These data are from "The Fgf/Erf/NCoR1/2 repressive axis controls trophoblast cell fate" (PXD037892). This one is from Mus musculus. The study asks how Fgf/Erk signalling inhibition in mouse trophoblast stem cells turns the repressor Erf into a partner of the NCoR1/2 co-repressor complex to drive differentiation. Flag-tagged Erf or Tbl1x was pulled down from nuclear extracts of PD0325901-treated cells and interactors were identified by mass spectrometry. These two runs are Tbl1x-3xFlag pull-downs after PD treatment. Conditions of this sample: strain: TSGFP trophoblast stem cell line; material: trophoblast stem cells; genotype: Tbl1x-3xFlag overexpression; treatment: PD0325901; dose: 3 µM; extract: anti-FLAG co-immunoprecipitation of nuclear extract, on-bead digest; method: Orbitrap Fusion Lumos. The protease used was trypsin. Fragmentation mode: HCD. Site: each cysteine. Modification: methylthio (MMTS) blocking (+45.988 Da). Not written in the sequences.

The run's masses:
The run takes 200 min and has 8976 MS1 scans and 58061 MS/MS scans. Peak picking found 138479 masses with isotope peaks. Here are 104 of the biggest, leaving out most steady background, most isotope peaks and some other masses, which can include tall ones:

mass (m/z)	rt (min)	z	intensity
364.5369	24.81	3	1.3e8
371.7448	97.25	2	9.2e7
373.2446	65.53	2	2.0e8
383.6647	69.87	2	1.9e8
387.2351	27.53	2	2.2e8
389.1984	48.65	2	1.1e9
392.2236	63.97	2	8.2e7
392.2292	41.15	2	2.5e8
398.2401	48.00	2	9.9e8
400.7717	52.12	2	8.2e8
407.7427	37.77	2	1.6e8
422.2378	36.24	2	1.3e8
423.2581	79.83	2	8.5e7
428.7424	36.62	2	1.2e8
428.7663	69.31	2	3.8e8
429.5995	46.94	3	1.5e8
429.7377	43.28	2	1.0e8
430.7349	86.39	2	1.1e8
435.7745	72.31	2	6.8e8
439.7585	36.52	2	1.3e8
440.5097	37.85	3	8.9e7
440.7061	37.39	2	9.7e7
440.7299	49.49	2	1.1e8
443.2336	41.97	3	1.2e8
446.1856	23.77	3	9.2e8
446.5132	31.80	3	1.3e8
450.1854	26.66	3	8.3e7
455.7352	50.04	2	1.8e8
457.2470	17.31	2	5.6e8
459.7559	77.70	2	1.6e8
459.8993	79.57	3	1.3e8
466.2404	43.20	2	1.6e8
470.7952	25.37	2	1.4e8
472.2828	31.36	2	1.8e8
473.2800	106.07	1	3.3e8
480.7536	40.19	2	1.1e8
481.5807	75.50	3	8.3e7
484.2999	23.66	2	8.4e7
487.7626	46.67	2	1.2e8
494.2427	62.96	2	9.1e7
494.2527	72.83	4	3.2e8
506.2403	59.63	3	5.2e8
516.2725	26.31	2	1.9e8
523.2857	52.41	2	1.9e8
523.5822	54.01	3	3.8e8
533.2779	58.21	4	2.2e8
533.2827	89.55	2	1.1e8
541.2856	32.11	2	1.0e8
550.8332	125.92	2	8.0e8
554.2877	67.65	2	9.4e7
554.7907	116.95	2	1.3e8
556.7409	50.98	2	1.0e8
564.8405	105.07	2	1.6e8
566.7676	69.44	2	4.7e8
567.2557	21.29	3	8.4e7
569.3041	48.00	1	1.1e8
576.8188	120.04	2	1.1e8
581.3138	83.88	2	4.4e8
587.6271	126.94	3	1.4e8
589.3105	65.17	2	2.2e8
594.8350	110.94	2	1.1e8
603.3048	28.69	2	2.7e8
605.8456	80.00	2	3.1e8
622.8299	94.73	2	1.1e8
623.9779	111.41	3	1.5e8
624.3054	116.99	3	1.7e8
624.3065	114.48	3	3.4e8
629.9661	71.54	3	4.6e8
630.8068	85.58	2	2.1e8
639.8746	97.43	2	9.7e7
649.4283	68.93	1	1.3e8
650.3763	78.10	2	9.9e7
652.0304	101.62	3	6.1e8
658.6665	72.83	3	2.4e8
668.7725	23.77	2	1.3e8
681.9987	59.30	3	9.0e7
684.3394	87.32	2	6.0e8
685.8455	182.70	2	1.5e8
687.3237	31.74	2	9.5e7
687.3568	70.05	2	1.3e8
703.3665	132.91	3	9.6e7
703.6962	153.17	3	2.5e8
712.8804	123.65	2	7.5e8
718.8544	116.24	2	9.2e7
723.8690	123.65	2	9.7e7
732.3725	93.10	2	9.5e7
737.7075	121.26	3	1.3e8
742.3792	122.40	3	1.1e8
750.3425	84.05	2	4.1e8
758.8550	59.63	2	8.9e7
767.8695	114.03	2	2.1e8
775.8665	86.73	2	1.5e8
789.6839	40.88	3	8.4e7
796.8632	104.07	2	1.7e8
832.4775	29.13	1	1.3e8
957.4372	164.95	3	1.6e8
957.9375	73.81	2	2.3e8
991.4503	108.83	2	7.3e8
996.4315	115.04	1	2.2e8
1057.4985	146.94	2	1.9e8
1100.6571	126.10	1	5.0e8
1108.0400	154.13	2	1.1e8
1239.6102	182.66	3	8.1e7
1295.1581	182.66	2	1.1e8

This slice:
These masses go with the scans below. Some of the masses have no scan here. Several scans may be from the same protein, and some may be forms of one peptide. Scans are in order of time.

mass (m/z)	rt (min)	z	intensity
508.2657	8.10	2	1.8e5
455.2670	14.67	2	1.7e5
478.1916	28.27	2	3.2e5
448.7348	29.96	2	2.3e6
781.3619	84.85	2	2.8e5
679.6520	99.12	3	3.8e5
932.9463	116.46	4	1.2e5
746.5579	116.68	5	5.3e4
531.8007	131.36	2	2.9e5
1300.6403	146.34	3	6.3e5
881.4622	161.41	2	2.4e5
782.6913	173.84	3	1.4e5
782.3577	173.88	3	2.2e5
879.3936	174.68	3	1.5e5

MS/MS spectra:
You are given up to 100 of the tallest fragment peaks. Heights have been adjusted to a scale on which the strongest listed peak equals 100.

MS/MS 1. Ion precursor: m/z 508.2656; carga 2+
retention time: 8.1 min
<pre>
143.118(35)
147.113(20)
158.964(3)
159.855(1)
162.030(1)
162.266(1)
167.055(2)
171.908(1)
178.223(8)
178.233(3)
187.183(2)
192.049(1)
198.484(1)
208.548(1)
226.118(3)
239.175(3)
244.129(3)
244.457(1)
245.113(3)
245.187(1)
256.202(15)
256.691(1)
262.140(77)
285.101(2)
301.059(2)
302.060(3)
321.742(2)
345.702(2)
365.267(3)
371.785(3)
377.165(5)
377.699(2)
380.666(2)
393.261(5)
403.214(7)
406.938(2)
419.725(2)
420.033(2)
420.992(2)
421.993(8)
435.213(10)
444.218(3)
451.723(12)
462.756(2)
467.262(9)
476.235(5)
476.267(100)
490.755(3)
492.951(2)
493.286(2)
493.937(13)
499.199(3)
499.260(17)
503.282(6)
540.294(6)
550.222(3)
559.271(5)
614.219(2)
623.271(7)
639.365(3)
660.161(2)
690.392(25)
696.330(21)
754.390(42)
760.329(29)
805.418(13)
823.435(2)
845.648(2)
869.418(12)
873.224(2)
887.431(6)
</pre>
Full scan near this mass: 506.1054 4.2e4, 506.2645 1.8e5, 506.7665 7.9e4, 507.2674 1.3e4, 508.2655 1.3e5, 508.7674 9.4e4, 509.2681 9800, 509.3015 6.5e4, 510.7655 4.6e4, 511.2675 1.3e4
Putative peptide: LK(me)HM(ox)VDDK (90%)
Protein: DNA-directed RNA polymerase II subunit RPB2 (Polr2b, Q8CFI7)
Peak labels: 147.113: y1 | 262.140: y2 | 377.165: y3 | 476.235: y4 | 623.271: y5 | 760.329: y6 | 380.666: y6++ | 451.723: y7++ | 256.202: b2 | 393.261: b3 | 540.294: b4 | 639.365: b5 | 754.390: b6 | 377.699: b6++ | 869.418: b7 | 435.213: b7++ | 244.129: y2-H2O | 245.113: y2-NH3 | 559.271: y5-CH4SO | 696.330: y6-CH4SO | 419.725: y7-CH4SO++ | 239.175: b2-NH3 | 690.392: b6-CH4SO | 805.418: b7-CH4SO | 365.267: a3 | 476.267: parent-CH4SO++ | 499.260: parent-H2O++ | 285.101: int HM(ox) | 499.199: int HM(ox)VD

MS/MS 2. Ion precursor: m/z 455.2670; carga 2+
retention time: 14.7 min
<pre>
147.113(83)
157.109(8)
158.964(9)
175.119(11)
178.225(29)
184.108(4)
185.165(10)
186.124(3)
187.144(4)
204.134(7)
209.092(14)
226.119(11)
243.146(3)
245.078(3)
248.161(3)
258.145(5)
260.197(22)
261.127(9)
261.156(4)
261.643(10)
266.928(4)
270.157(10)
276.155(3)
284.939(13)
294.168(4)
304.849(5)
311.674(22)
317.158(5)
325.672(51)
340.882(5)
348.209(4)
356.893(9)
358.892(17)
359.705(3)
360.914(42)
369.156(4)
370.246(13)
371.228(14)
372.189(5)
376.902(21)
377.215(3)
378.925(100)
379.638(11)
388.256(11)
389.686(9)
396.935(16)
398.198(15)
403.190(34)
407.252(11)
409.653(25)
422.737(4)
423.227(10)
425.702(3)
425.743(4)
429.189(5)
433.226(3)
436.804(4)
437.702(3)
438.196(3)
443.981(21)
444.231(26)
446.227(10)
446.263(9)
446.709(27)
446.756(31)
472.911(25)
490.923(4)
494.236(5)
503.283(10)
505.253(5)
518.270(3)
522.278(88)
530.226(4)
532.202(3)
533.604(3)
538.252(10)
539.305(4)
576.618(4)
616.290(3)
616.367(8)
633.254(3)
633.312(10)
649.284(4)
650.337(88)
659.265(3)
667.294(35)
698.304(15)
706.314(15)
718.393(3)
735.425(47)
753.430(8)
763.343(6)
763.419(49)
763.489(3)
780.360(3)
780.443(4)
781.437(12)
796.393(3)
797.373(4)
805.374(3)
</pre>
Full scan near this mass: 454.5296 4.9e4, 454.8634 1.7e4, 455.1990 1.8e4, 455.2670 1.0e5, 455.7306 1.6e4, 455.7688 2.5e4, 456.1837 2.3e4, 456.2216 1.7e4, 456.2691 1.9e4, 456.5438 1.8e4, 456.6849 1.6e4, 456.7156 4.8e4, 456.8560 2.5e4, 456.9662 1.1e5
Putative peptide: RHIDQLK (99%)
Protein: DNA-directed RNA polymerase II subunit RPB2 (Polr2b, Q8CFI7)
Peak labels: 147.113: y1 | 260.197: y2 | 388.256: y3 | 503.283: y4 | 616.367: y5 | 753.430: y6 | 377.215: y6++ | 294.168: b2 | 407.252: b3 | 522.278: b4 | 261.643: b4++ | 650.337: b5 | 325.672: b5++ | 763.419: b6 | 370.246: y3-H2O | 371.228: y3-NH3 | 276.155: b2-H2O | 505.253: b4-NH3 | 633.312: b5-NH3 | 317.158: b5-NH3++ | 735.425: a6 | 446.263: parent-H2O++ | 446.756: parent-NH3++ | 494.236: int HIDQ
Likely co-fragmented peptide: NKEDFEK [z=2] - 243.146: b2 | 372.189: b3 | 423.227: y3 | 538.252: y4 | 667.294: y5

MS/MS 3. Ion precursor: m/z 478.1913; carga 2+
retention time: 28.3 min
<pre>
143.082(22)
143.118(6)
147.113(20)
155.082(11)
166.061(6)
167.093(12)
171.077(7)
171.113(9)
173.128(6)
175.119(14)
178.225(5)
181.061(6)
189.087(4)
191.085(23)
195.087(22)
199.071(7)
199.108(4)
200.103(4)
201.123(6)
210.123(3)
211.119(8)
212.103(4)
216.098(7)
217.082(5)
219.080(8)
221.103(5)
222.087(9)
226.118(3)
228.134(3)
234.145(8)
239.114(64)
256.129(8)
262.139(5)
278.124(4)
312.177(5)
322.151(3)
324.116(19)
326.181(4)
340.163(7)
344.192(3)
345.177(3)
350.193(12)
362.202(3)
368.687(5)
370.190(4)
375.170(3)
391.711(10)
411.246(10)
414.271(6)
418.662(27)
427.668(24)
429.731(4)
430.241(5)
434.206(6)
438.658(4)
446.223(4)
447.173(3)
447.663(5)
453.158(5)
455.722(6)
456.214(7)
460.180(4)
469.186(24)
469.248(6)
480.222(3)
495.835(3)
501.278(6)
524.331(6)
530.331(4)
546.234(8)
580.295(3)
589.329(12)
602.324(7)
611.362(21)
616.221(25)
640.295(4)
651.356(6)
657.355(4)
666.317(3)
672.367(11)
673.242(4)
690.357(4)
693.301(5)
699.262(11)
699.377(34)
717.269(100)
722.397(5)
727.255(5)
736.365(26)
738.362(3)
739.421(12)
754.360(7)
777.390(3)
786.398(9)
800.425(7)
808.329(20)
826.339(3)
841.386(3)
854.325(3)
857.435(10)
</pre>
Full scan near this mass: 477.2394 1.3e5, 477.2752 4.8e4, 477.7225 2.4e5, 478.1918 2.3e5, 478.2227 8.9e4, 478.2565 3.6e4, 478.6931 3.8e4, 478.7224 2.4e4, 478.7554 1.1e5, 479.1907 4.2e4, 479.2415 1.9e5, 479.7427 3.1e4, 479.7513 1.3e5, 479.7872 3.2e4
Putative peptide: THTYECR (99%)
Protein: DNA-directed RNA polymerase II subunit RPB2 (Polr2b, Q8CFI7)
Peak labels: 175.119: y1 | 324.116: y2 | 453.158: y3 | 616.221: y4 | 717.269: y5 | 854.325: y6 | 427.668: y6++ | 239.114: b2 | 340.163: b3 | 699.262: y5-H2O | 418.662: y6-H2O++ | 221.103: b2-H2O | 322.151: b3-H2O | 211.119: a2 | 469.186: parent-H2O++

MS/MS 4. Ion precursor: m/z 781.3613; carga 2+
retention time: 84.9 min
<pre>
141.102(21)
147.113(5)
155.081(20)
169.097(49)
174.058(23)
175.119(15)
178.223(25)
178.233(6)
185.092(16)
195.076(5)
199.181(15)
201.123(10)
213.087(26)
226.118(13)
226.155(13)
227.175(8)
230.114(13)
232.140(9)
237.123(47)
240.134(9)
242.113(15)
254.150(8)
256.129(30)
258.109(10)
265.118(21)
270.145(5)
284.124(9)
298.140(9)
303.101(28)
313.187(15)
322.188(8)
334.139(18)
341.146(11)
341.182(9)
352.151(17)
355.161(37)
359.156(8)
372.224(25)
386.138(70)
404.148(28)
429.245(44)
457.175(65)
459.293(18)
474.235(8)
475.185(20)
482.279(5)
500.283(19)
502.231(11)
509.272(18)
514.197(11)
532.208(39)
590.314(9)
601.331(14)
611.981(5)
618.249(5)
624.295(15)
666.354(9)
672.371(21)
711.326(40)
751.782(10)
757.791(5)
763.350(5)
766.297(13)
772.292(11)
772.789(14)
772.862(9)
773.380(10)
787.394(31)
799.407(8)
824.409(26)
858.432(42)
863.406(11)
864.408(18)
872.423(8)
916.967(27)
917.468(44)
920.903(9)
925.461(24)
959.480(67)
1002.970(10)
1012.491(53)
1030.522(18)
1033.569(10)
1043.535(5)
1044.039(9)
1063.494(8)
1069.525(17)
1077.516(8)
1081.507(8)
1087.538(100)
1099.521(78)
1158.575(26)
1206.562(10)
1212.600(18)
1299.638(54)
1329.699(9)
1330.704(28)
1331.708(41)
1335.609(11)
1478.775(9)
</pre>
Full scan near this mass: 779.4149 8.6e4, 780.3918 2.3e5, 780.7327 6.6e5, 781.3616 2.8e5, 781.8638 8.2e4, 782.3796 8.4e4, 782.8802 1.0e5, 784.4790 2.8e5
Putative peptide: (ac)-METAGATADATAGPQK (99%)
Protein: U2 small nuclear ribonucleoprotein auxiliary factor 35 kDa subunit-related protein 2 (Zrsr2, Q62377)
Peak labels: 147.113: y1 | 372.224: y3 | 429.245: y4 | 500.283: y5 | 601.331: y6 | 672.371: y7 | 787.394: y8 | 858.432: y9 | 959.480: y10 | 1030.522: y11 | 1087.538: y12 | 1158.575: y13 | 174.058: b1 | 303.101: b2 | 404.148: b3 | 475.185: b4 | 532.208: b5 | 1069.525: y12-H2O | 386.138: b3-H2O | 457.175: b4-H2O | 514.197: b5-H2O | 226.118: int AGP | 230.114: int TAG | 258.109: int ADA | 359.156: int ETAG

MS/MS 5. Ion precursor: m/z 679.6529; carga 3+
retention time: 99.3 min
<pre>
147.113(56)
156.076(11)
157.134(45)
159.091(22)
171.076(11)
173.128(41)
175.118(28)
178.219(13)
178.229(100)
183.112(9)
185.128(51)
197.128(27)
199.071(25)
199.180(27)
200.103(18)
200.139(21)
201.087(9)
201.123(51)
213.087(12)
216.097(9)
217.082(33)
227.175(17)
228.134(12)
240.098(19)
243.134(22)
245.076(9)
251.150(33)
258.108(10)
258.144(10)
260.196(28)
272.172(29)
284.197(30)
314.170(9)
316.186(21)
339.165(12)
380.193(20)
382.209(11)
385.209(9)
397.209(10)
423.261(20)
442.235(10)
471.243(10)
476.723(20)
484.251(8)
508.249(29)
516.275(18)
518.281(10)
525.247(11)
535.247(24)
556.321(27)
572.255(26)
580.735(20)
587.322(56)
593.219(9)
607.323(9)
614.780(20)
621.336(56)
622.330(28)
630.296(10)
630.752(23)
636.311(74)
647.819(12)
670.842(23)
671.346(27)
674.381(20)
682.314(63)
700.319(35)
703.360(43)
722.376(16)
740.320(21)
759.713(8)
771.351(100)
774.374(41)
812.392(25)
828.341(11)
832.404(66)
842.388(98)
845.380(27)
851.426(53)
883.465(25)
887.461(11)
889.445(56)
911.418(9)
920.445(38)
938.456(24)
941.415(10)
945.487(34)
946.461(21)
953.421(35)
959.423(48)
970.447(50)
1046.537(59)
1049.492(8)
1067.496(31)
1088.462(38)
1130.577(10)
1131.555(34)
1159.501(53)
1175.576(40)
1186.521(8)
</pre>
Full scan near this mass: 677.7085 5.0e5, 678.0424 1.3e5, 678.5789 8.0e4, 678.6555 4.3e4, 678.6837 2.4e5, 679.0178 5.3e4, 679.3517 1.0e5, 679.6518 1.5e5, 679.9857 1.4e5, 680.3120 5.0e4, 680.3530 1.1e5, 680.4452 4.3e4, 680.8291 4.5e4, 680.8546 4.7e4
Putative peptide: LHEQLTESEQAAQCYIK (99%)
Protein: Cell division cycle protein 23 homolog (Cdc23, Q8BGZ4)
Peak labels: 147.113: y1 | 260.196: y2 | 423.261: y3 | 572.255: y4 | 700.319: y5 | 771.351: y6 | 842.388: y7 | 970.447: y8 | 1186.521: y10 | 251.150: b2 | 380.193: b3 | 508.249: b4 | 621.336: b5 | 722.376: b6 | 851.426: b7 | 938.456: b8 | 1067.496: b9 | 953.421: y8-NH3 | 920.445: b8-H2O | 1049.492: b9-H2O | 525.247: b9-H2O++

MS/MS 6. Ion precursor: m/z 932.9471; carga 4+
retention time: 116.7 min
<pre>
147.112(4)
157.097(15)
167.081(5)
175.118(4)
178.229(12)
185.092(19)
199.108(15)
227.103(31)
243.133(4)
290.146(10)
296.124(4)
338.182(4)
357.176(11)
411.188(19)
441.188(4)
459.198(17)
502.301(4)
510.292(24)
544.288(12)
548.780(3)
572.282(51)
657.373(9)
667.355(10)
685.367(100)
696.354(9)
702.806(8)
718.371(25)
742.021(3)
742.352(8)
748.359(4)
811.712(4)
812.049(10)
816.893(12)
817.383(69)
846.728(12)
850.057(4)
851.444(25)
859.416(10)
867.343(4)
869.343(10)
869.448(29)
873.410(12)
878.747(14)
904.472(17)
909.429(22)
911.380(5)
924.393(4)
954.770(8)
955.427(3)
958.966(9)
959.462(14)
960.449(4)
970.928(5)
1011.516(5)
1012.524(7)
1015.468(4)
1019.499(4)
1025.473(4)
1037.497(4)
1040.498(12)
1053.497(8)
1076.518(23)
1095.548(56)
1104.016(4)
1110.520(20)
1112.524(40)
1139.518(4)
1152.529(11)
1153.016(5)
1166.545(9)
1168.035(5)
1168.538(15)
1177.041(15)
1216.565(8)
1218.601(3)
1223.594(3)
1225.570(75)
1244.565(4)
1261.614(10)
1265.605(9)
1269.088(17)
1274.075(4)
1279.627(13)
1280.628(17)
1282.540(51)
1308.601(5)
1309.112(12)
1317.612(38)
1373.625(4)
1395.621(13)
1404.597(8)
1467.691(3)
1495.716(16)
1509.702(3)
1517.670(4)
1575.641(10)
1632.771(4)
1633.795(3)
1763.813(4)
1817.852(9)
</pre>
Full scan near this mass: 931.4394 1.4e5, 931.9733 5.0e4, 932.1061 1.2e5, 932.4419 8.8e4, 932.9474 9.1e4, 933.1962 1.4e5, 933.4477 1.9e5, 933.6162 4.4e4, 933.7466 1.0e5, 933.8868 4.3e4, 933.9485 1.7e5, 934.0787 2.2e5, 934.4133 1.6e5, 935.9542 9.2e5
Putative peptide: SFSHLLPSPEPSPEGSYVGQHSQGLGGHYADSYLK (99%)
Protein: Ribonucleoprotein PTB-binding 1 (Raver1, Q9CW46)
Peak labels: 147.112: y1 | 510.292: y4 | 696.354: y6 | 859.416: y7 | 1053.497: y9 | 1110.520: y10 | 1223.594: y11 | 1280.628: y12 | 1495.716: y14 | 748.359: y14++ | 1632.771: y15 | 816.893: y15++ | 1817.852: y17 | 909.429: y17++ | 958.966: y18++ | 1040.498: y19++ | 1112.524: y21++ | 742.021: y21+++ | 1177.041: y22++ | 1225.570: y23++ | 817.383: y23+++ | 1269.088: y24++ | 1317.612: y25++ | 878.747: y25+++ | 1015.468: y29+++ | 459.198: b4 | 572.282: b5 | 685.367: b6 | 869.448: b8 | 1095.548: b10 | 1279.627: b12 | 1104.016: y21-NH3++ | 1168.035: y22-H2O++ | 1168.538: y22-NH3++ | 1308.601: y25-H2O++ | 1309.112: y25-NH3++ | 1373.625: y26-NH3++ | 441.188: b4-H2O | 667.355: b6-H2O | 851.444: b8-H2O | 1261.614: b12-H2O | 1152.529: b22-NH3++ | 1216.565: b23-NH3++ | 544.288: a5 | 657.373: a6 | 157.097: int VG | 167.081: int PS-H2O | 185.092: int PS | 199.108: int PE-CO | 227.103: int PE | 338.182: int SHL | 411.188: int PSPE | 742.352: y21+++ isotope | 959.462: y18++ isotope

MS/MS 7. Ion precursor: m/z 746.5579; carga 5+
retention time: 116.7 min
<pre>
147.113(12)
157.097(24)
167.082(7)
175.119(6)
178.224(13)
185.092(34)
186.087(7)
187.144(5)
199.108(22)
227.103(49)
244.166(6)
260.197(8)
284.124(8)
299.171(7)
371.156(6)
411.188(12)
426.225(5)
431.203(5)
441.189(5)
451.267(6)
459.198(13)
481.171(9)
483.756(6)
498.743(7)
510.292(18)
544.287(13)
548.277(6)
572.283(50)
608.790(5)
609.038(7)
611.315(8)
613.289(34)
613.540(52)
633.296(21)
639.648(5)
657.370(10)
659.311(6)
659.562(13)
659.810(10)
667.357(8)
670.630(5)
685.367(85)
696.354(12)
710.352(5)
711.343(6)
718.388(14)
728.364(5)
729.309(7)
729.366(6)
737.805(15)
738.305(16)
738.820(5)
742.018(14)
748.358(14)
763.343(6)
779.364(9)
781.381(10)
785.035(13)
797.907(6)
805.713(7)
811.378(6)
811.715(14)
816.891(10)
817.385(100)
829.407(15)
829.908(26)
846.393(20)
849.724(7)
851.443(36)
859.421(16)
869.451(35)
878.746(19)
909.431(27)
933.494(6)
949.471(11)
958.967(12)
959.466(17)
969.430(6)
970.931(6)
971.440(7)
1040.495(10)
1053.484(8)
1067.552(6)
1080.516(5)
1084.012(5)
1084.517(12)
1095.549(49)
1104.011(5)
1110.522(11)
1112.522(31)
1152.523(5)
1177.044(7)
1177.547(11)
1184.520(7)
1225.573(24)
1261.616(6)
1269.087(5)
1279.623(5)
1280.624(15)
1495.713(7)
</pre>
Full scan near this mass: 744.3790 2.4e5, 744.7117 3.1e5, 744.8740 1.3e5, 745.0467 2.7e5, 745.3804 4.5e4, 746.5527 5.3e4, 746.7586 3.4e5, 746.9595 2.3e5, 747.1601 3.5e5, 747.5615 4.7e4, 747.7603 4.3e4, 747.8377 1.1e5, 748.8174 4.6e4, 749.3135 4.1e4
Same neutral mass as scan 6, at another charge and at about the same time. Recurring here: that scan's y19++, y21++, y21+++, y22++, y23++, y23+++, y24++ and y25+++.
Putative peptide: SFSHLLPSPEPSPEGSYVGQHSQGLGGHYADSYLK (99%)
Protein: Ribonucleoprotein PTB-binding 1 (Raver1, Q9CW46)
Peak labels: 147.113: y1 | 260.197: y2 | 510.292: y4 | 696.354: y6 | 859.421: y7 | 498.743: y8++ | 1110.522: y10 | 1280.624: y12 | 1495.713: y14 | 748.358: y14++ | 816.891: y15++ | 909.431: y17++ | 958.967: y18++ | 639.648: y18+++ | 1040.495: y19++ | 1084.012: y20++ | 1112.522: y21++ | 742.018: y21+++ | 1177.044: y22++ | 785.035: y22+++ | 1225.573: y23++ | 817.385: y23+++ | 1269.087: y24++ | 846.393: y24+++ | 878.746: y25+++ | 459.198: b4 | 572.283: b5 | 685.367: b6 | 869.451: b8 | 483.756: b9++ | 1095.549: b10 | 548.277: b10++ | 1279.623: b12 | 1104.011: y21-NH3++ | 441.189: b4-H2O | 667.357: b6-H2O | 851.443: b8-H2O | 426.225: b8-H2O++ | 1261.616: b12-H2O | 1152.523: b22-NH3++ | 431.203: a4 | 544.287: a5 | 657.370: a6 | 1067.552: a10 | 157.097: int VG | 167.082: int PS-H2O | 185.092: int PS | 186.087: int GQ | 199.108: int PE-CO | 227.103: int PE | 284.124: int PEG | 299.171: int QGL | 371.156: int SPEG | 411.188: int PSPE | 451.267: int SHLL | 959.466: y18++ isotope | 1084.517: y20++ isotope | 1177.547: y22++ isotope

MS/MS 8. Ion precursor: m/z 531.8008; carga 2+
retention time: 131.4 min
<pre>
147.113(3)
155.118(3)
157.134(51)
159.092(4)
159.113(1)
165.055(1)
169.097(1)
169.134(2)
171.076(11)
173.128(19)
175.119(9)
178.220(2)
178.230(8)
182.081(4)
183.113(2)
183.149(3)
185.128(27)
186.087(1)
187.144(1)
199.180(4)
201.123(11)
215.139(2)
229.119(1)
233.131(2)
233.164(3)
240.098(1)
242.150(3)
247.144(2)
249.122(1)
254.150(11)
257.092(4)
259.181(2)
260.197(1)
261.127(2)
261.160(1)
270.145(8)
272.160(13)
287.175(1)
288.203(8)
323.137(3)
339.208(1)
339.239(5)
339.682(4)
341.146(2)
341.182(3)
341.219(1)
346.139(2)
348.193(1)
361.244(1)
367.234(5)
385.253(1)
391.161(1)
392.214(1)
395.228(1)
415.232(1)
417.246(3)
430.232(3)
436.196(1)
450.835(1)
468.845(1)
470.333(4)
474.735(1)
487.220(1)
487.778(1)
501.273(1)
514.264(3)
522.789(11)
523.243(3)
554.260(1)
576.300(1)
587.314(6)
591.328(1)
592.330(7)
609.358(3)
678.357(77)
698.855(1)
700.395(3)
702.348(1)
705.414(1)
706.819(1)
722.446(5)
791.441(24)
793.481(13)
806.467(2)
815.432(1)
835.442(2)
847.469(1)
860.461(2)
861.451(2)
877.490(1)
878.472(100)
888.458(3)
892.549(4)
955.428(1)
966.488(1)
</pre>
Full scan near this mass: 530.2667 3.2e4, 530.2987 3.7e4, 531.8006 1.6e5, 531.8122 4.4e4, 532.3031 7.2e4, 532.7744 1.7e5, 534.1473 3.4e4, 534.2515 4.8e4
Putative peptide: ALSIFNELR (99%)
Protein: Cell division cycle protein 23 homolog (Cdc23, Q8BGZ4)
Peak labels: 175.119: y1 | 288.203: y2 | 417.246: y3 | 678.357: y5 | 339.682: y5++ | 791.441: y6 | 878.472: y7 | 185.128: b2 | 272.160: b3 | 514.264: y4-NH3 | 860.461: y7-H2O | 861.451: y7-NH3 | 254.150: b3-H2O | 367.234: b4-H2O | 157.134: a2 | 173.128: int LS-CO | 183.113: int LS-H2O | 201.123: int LS | 233.164: int IF-CO | 261.160: int IF | 348.193: int SIF | 391.161: int FNE

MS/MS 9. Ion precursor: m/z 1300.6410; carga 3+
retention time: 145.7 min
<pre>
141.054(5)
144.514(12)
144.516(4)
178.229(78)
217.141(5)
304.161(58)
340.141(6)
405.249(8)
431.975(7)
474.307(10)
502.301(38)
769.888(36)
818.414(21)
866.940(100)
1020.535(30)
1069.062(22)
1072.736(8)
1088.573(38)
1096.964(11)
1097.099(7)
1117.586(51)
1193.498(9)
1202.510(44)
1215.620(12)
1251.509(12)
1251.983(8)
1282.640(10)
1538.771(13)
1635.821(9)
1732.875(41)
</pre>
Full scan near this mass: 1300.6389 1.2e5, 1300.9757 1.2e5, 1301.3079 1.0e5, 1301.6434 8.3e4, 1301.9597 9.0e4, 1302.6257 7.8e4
Putative peptide: unassigned

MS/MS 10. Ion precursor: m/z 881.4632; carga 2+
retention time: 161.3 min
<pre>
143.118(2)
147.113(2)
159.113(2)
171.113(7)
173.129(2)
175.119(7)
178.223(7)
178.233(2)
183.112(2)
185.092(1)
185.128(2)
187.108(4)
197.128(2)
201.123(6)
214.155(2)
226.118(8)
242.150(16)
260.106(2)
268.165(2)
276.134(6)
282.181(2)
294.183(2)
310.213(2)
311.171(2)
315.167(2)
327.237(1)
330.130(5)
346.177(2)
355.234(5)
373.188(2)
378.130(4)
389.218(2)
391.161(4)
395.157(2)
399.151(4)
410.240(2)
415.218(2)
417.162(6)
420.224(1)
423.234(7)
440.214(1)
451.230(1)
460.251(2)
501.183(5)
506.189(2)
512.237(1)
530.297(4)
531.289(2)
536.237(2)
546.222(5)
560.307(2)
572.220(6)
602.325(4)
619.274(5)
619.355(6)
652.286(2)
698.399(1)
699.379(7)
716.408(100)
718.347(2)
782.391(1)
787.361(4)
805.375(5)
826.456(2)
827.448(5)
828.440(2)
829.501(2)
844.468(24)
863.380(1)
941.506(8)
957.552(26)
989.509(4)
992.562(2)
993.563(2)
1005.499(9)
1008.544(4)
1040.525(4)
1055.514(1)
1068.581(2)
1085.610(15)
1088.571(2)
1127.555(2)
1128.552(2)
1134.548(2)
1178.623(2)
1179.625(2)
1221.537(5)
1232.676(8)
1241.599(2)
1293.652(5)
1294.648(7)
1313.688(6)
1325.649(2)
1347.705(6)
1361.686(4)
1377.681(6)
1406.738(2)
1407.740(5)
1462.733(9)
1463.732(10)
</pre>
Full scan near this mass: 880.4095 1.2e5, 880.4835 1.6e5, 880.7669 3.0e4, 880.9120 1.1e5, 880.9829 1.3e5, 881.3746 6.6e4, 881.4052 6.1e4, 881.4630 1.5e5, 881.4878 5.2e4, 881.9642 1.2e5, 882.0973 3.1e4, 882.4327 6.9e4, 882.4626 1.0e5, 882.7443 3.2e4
Putative peptide: LSVDDFQLQPPVTFR (99%)
Protein: Nucleoplasmin-3 (Npm3, Q9CPP0)
Peak labels: 175.119: y1 | 423.234: y3 | 619.355: y5 | 716.408: y6 | 844.468: y7 | 957.552: y8 | 1085.610: y9 | 1232.676: y10 | 1347.705: y11 | 1462.733: y12 | 201.123: b2 | 415.218: b4 | 805.375: b7 | 602.325: y5-NH3 | 698.399: y6-H2O | 699.379: y6-NH3 | 826.456: y7-H2O | 827.448: y7-NH3 | 1068.581: y9-NH3 | 183.112: b2-H2O | 282.181: b3-H2O | 512.237: b5-H2O | 787.361: b7-H2O | 173.129: a2 | 159.113: int SV-CO | 187.108: int SV | 197.128: int PV | 214.155: int QL-CO | 226.118: int QP | 242.150: int QL | 276.134: int FQ | 294.183: int PPV | 330.130: int VDD | 378.130: int DDF | 389.218: int FQL | 391.161: int DFQ | 417.162: int SVDD | 506.189: int DDFQ | 1463.732: y12 isotope

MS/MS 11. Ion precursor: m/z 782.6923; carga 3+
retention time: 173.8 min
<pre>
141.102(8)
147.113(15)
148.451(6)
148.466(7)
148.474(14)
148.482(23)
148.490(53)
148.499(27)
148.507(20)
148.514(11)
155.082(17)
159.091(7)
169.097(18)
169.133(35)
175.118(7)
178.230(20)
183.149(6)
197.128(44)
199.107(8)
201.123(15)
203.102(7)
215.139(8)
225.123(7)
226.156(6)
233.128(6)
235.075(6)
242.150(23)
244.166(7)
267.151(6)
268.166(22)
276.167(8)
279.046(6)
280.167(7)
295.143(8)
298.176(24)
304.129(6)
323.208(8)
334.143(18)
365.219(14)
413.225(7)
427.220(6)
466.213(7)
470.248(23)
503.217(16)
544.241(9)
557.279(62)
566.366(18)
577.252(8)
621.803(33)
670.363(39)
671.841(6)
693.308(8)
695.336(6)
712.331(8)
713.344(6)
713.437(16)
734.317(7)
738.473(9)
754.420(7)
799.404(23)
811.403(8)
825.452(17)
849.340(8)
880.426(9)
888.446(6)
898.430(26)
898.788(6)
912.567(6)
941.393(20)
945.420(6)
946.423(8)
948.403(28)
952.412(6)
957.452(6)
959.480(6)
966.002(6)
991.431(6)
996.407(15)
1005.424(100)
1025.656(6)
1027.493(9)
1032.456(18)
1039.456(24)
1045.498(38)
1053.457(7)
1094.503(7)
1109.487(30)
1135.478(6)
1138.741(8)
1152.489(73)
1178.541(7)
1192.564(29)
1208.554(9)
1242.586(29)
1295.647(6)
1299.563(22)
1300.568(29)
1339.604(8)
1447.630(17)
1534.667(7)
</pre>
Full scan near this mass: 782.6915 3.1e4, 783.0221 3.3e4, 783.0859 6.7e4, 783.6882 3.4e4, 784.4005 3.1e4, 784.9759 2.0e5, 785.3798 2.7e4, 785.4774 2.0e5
Putative peptide: VPAPVTMDSFFFGCELSGHTR as its M+2 isotope (98%)
Protein: Nucleoplasmin-3 (Npm3, Q9CPP0)
Peak labels: 175.118: y1 | 276.167: y2 | 413.225: y3 | 470.248: y4 | 557.279: y5 | 670.363: y6 | 799.404: y7 | 948.403: y8 | 1005.424: y9 | 503.217: y9++ | 1152.489: y10 | 1299.563: y11 | 197.128: b2 | 268.166: b3 | 365.219: b4 | 811.403: b8 | 898.430: b9 | 1045.498: b10 | 1192.564: b11 | 880.426: b9-H2O | 1027.493: b10-H2O | 169.133: a2 | 141.102: int PA-CO | 169.097: int PA | 201.123: int VT | 267.151: int FF-CO | 279.046: int CE | 280.167: int PVT-H2O | 295.143: int FF | 298.176: int PVT | 544.241: int PVTMD | 1300.568: y11 isotope

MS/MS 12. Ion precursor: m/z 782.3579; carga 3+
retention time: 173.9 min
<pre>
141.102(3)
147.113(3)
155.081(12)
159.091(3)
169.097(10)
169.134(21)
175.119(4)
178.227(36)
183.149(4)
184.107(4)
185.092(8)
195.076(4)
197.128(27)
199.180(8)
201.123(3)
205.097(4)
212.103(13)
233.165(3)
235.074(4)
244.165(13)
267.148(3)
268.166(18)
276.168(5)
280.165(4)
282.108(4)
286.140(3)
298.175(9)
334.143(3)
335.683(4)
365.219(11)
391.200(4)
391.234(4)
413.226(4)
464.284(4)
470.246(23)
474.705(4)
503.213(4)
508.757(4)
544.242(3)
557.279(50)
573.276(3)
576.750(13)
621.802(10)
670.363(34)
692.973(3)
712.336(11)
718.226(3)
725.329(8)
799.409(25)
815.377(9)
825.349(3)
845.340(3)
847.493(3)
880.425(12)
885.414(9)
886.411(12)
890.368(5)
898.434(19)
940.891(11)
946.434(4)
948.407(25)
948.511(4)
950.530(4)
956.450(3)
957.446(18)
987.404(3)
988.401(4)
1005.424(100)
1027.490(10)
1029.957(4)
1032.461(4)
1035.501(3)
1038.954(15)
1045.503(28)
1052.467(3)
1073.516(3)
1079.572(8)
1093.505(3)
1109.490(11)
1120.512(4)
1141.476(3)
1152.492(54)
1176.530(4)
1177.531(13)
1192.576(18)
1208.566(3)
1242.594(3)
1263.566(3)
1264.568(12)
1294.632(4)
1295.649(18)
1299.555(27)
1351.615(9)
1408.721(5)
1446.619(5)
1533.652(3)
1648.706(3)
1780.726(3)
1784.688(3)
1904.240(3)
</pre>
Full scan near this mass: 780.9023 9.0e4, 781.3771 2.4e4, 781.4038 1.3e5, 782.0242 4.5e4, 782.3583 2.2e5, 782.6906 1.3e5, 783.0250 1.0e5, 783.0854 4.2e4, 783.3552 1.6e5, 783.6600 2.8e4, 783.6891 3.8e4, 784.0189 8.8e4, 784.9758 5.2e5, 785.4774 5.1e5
Putative peptide: VPAPVTMDSFFFGCELSGHTR as its M+1 isotope (99%)
Protein: Nucleoplasmin-3 (Npm3, Q9CPP0)
Peak labels: 175.119: y1 | 276.168: y2 | 413.226: y3 | 470.246: y4 | 557.279: y5 | 670.363: y6 | 335.683: y6++ | 799.409: y7 | 948.407: y8 | 474.705: y8++ | 1005.424: y9 | 503.213: y9++ | 1152.492: y10 | 576.750: y10++ | 1299.555: y11 | 1446.619: y12 | 1533.652: y13 | 890.368: y15++ | 940.891: y16++ | 1038.954: y18++ | 692.973: y18+++ | 197.128: b2 | 268.166: b3 | 365.219: b4 | 464.284: b5 | 898.434: b9 | 1045.503: b10 | 1192.576: b11 | 391.200: y7-H2O++ | 987.404: y9-H2O | 988.401: y9-NH3 | 1029.957: y18-H2O++ | 880.425: b9-H2O | 1027.490: b10-H2O | 169.134: a2 | 141.102: int PA-CO | 169.097: int PA | 201.123: int VT | 205.097: int FG | 280.165: int PVT-H2O | 298.175: int PVT | 544.242: int PVTMD

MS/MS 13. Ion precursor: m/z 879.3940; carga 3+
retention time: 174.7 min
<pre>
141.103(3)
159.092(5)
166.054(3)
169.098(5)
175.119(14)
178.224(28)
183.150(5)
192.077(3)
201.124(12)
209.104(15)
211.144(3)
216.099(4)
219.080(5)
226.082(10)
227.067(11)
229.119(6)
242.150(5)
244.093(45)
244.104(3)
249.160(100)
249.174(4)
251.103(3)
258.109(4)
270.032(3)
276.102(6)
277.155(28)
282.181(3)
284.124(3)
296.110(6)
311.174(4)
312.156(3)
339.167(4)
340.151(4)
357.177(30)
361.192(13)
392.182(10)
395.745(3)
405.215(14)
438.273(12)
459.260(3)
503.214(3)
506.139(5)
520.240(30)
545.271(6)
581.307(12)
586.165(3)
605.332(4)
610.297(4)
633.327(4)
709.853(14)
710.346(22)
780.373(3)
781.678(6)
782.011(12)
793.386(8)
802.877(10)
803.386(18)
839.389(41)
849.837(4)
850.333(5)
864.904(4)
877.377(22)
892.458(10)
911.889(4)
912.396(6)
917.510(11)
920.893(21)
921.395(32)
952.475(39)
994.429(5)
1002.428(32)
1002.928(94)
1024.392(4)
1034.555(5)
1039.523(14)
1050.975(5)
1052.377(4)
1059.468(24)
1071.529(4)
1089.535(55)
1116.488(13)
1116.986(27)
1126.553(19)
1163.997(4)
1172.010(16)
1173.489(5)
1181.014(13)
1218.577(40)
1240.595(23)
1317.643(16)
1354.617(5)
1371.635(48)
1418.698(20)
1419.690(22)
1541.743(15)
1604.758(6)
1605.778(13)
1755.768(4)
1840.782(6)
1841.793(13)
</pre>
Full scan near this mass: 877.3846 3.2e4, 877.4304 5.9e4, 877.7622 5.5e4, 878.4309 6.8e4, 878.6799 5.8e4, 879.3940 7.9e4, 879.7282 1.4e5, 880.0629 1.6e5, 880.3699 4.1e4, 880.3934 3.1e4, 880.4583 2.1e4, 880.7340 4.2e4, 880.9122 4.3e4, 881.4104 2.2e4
Putative peptide: YIQDIYSCGETVEHLEESTAFR (99%)
Protein: Cell division cycle protein 23 homolog (Cdc23, Q8BGZ4)
Peak labels: 175.119: y1 | 581.307: y5 | 710.346: y6 | 839.389: y7 | 952.475: y8 | 1089.535: y9 | 545.271: y9++ | 1218.577: y10 | 1317.643: y11 | 1418.698: y12 | 709.853: y12++ | 1604.758: y14 | 802.877: y14++ | 877.377: y15++ | 1840.782: y16 | 920.893: y16++ | 1002.428: y17++ | 1116.488: y19++ | 277.155: b2 | 405.215: b3 | 520.240: b4 | 633.327: b5 | 1071.529: y9-H2O | 911.889: y16-H2O++ | 912.396: y16-NH3++ | 1172.010: y20-NH3++ | 503.214: b4-NH3 | 249.160: a2 | 605.332: a5 | 201.124: int TV | 216.099: int QD-CO | 229.119: int DI | 242.150: int IQ | 244.093: int QD | 251.103: int YS | 357.177: int IQD | 392.182: int DIY | 803.386: y14++ isotope | 921.395: y16++ isotope | 1116.986: y19++ isotope | 1419.690: y12 isotope

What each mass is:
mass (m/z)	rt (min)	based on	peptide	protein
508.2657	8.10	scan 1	LK(me)HM(ox)VDDK	Polr2b
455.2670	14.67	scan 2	RHIDQLK	Polr2b
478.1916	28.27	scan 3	THTYECR	Polr2b
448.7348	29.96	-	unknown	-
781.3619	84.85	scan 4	(ac)-METAGATADATAGPQK	Zrsr2
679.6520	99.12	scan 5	LHEQLTESEQAAQCYIK	Cdc23
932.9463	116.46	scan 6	SFSHLLPSPEPSPEGSYVGQHSQGLGGHYADSYLK	Raver1
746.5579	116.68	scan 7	SFSHLLPSPEPSPEGSYVGQHSQGLGGHYADSYLK	Raver1
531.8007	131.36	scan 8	ALSIFNELR	Cdc23
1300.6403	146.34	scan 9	unknown	-
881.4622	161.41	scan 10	LSVDDFQLQPPVTFR	Npm3
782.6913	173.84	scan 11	VPAPVTMDSFFFGCELSGHTR as its M+2 isotope	Npm3
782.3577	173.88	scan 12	VPAPVTMDSFFFGCELSGHTR as its M+1 isotope	Npm3
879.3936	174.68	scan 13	YIQDIYSCGETVEHLEESTAFR	Cdc23

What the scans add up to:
- Scans 1, 2 and 3: 3 peptides of DNA-directed RNA polymerase II subunit RPB2 (Polr2b, Q8CFI7). These scans cover residues 638-644, 1051-1058 and 1132-1138 of its 1174 residues.
- Scans 5, 8 and 13: 3 peptides of Cell division cycle protein 23 homolog (Cdc23, Q8BGZ4). These scans cover residues 282-290 and 476-514 of its 597 residues.
- Scans 10, 11 and 12: 2 peptides of Nucleoplasmin-3 (Npm3, Q9CPP0). These scans cover residues 28-48 and 109-123 of its 175 residues.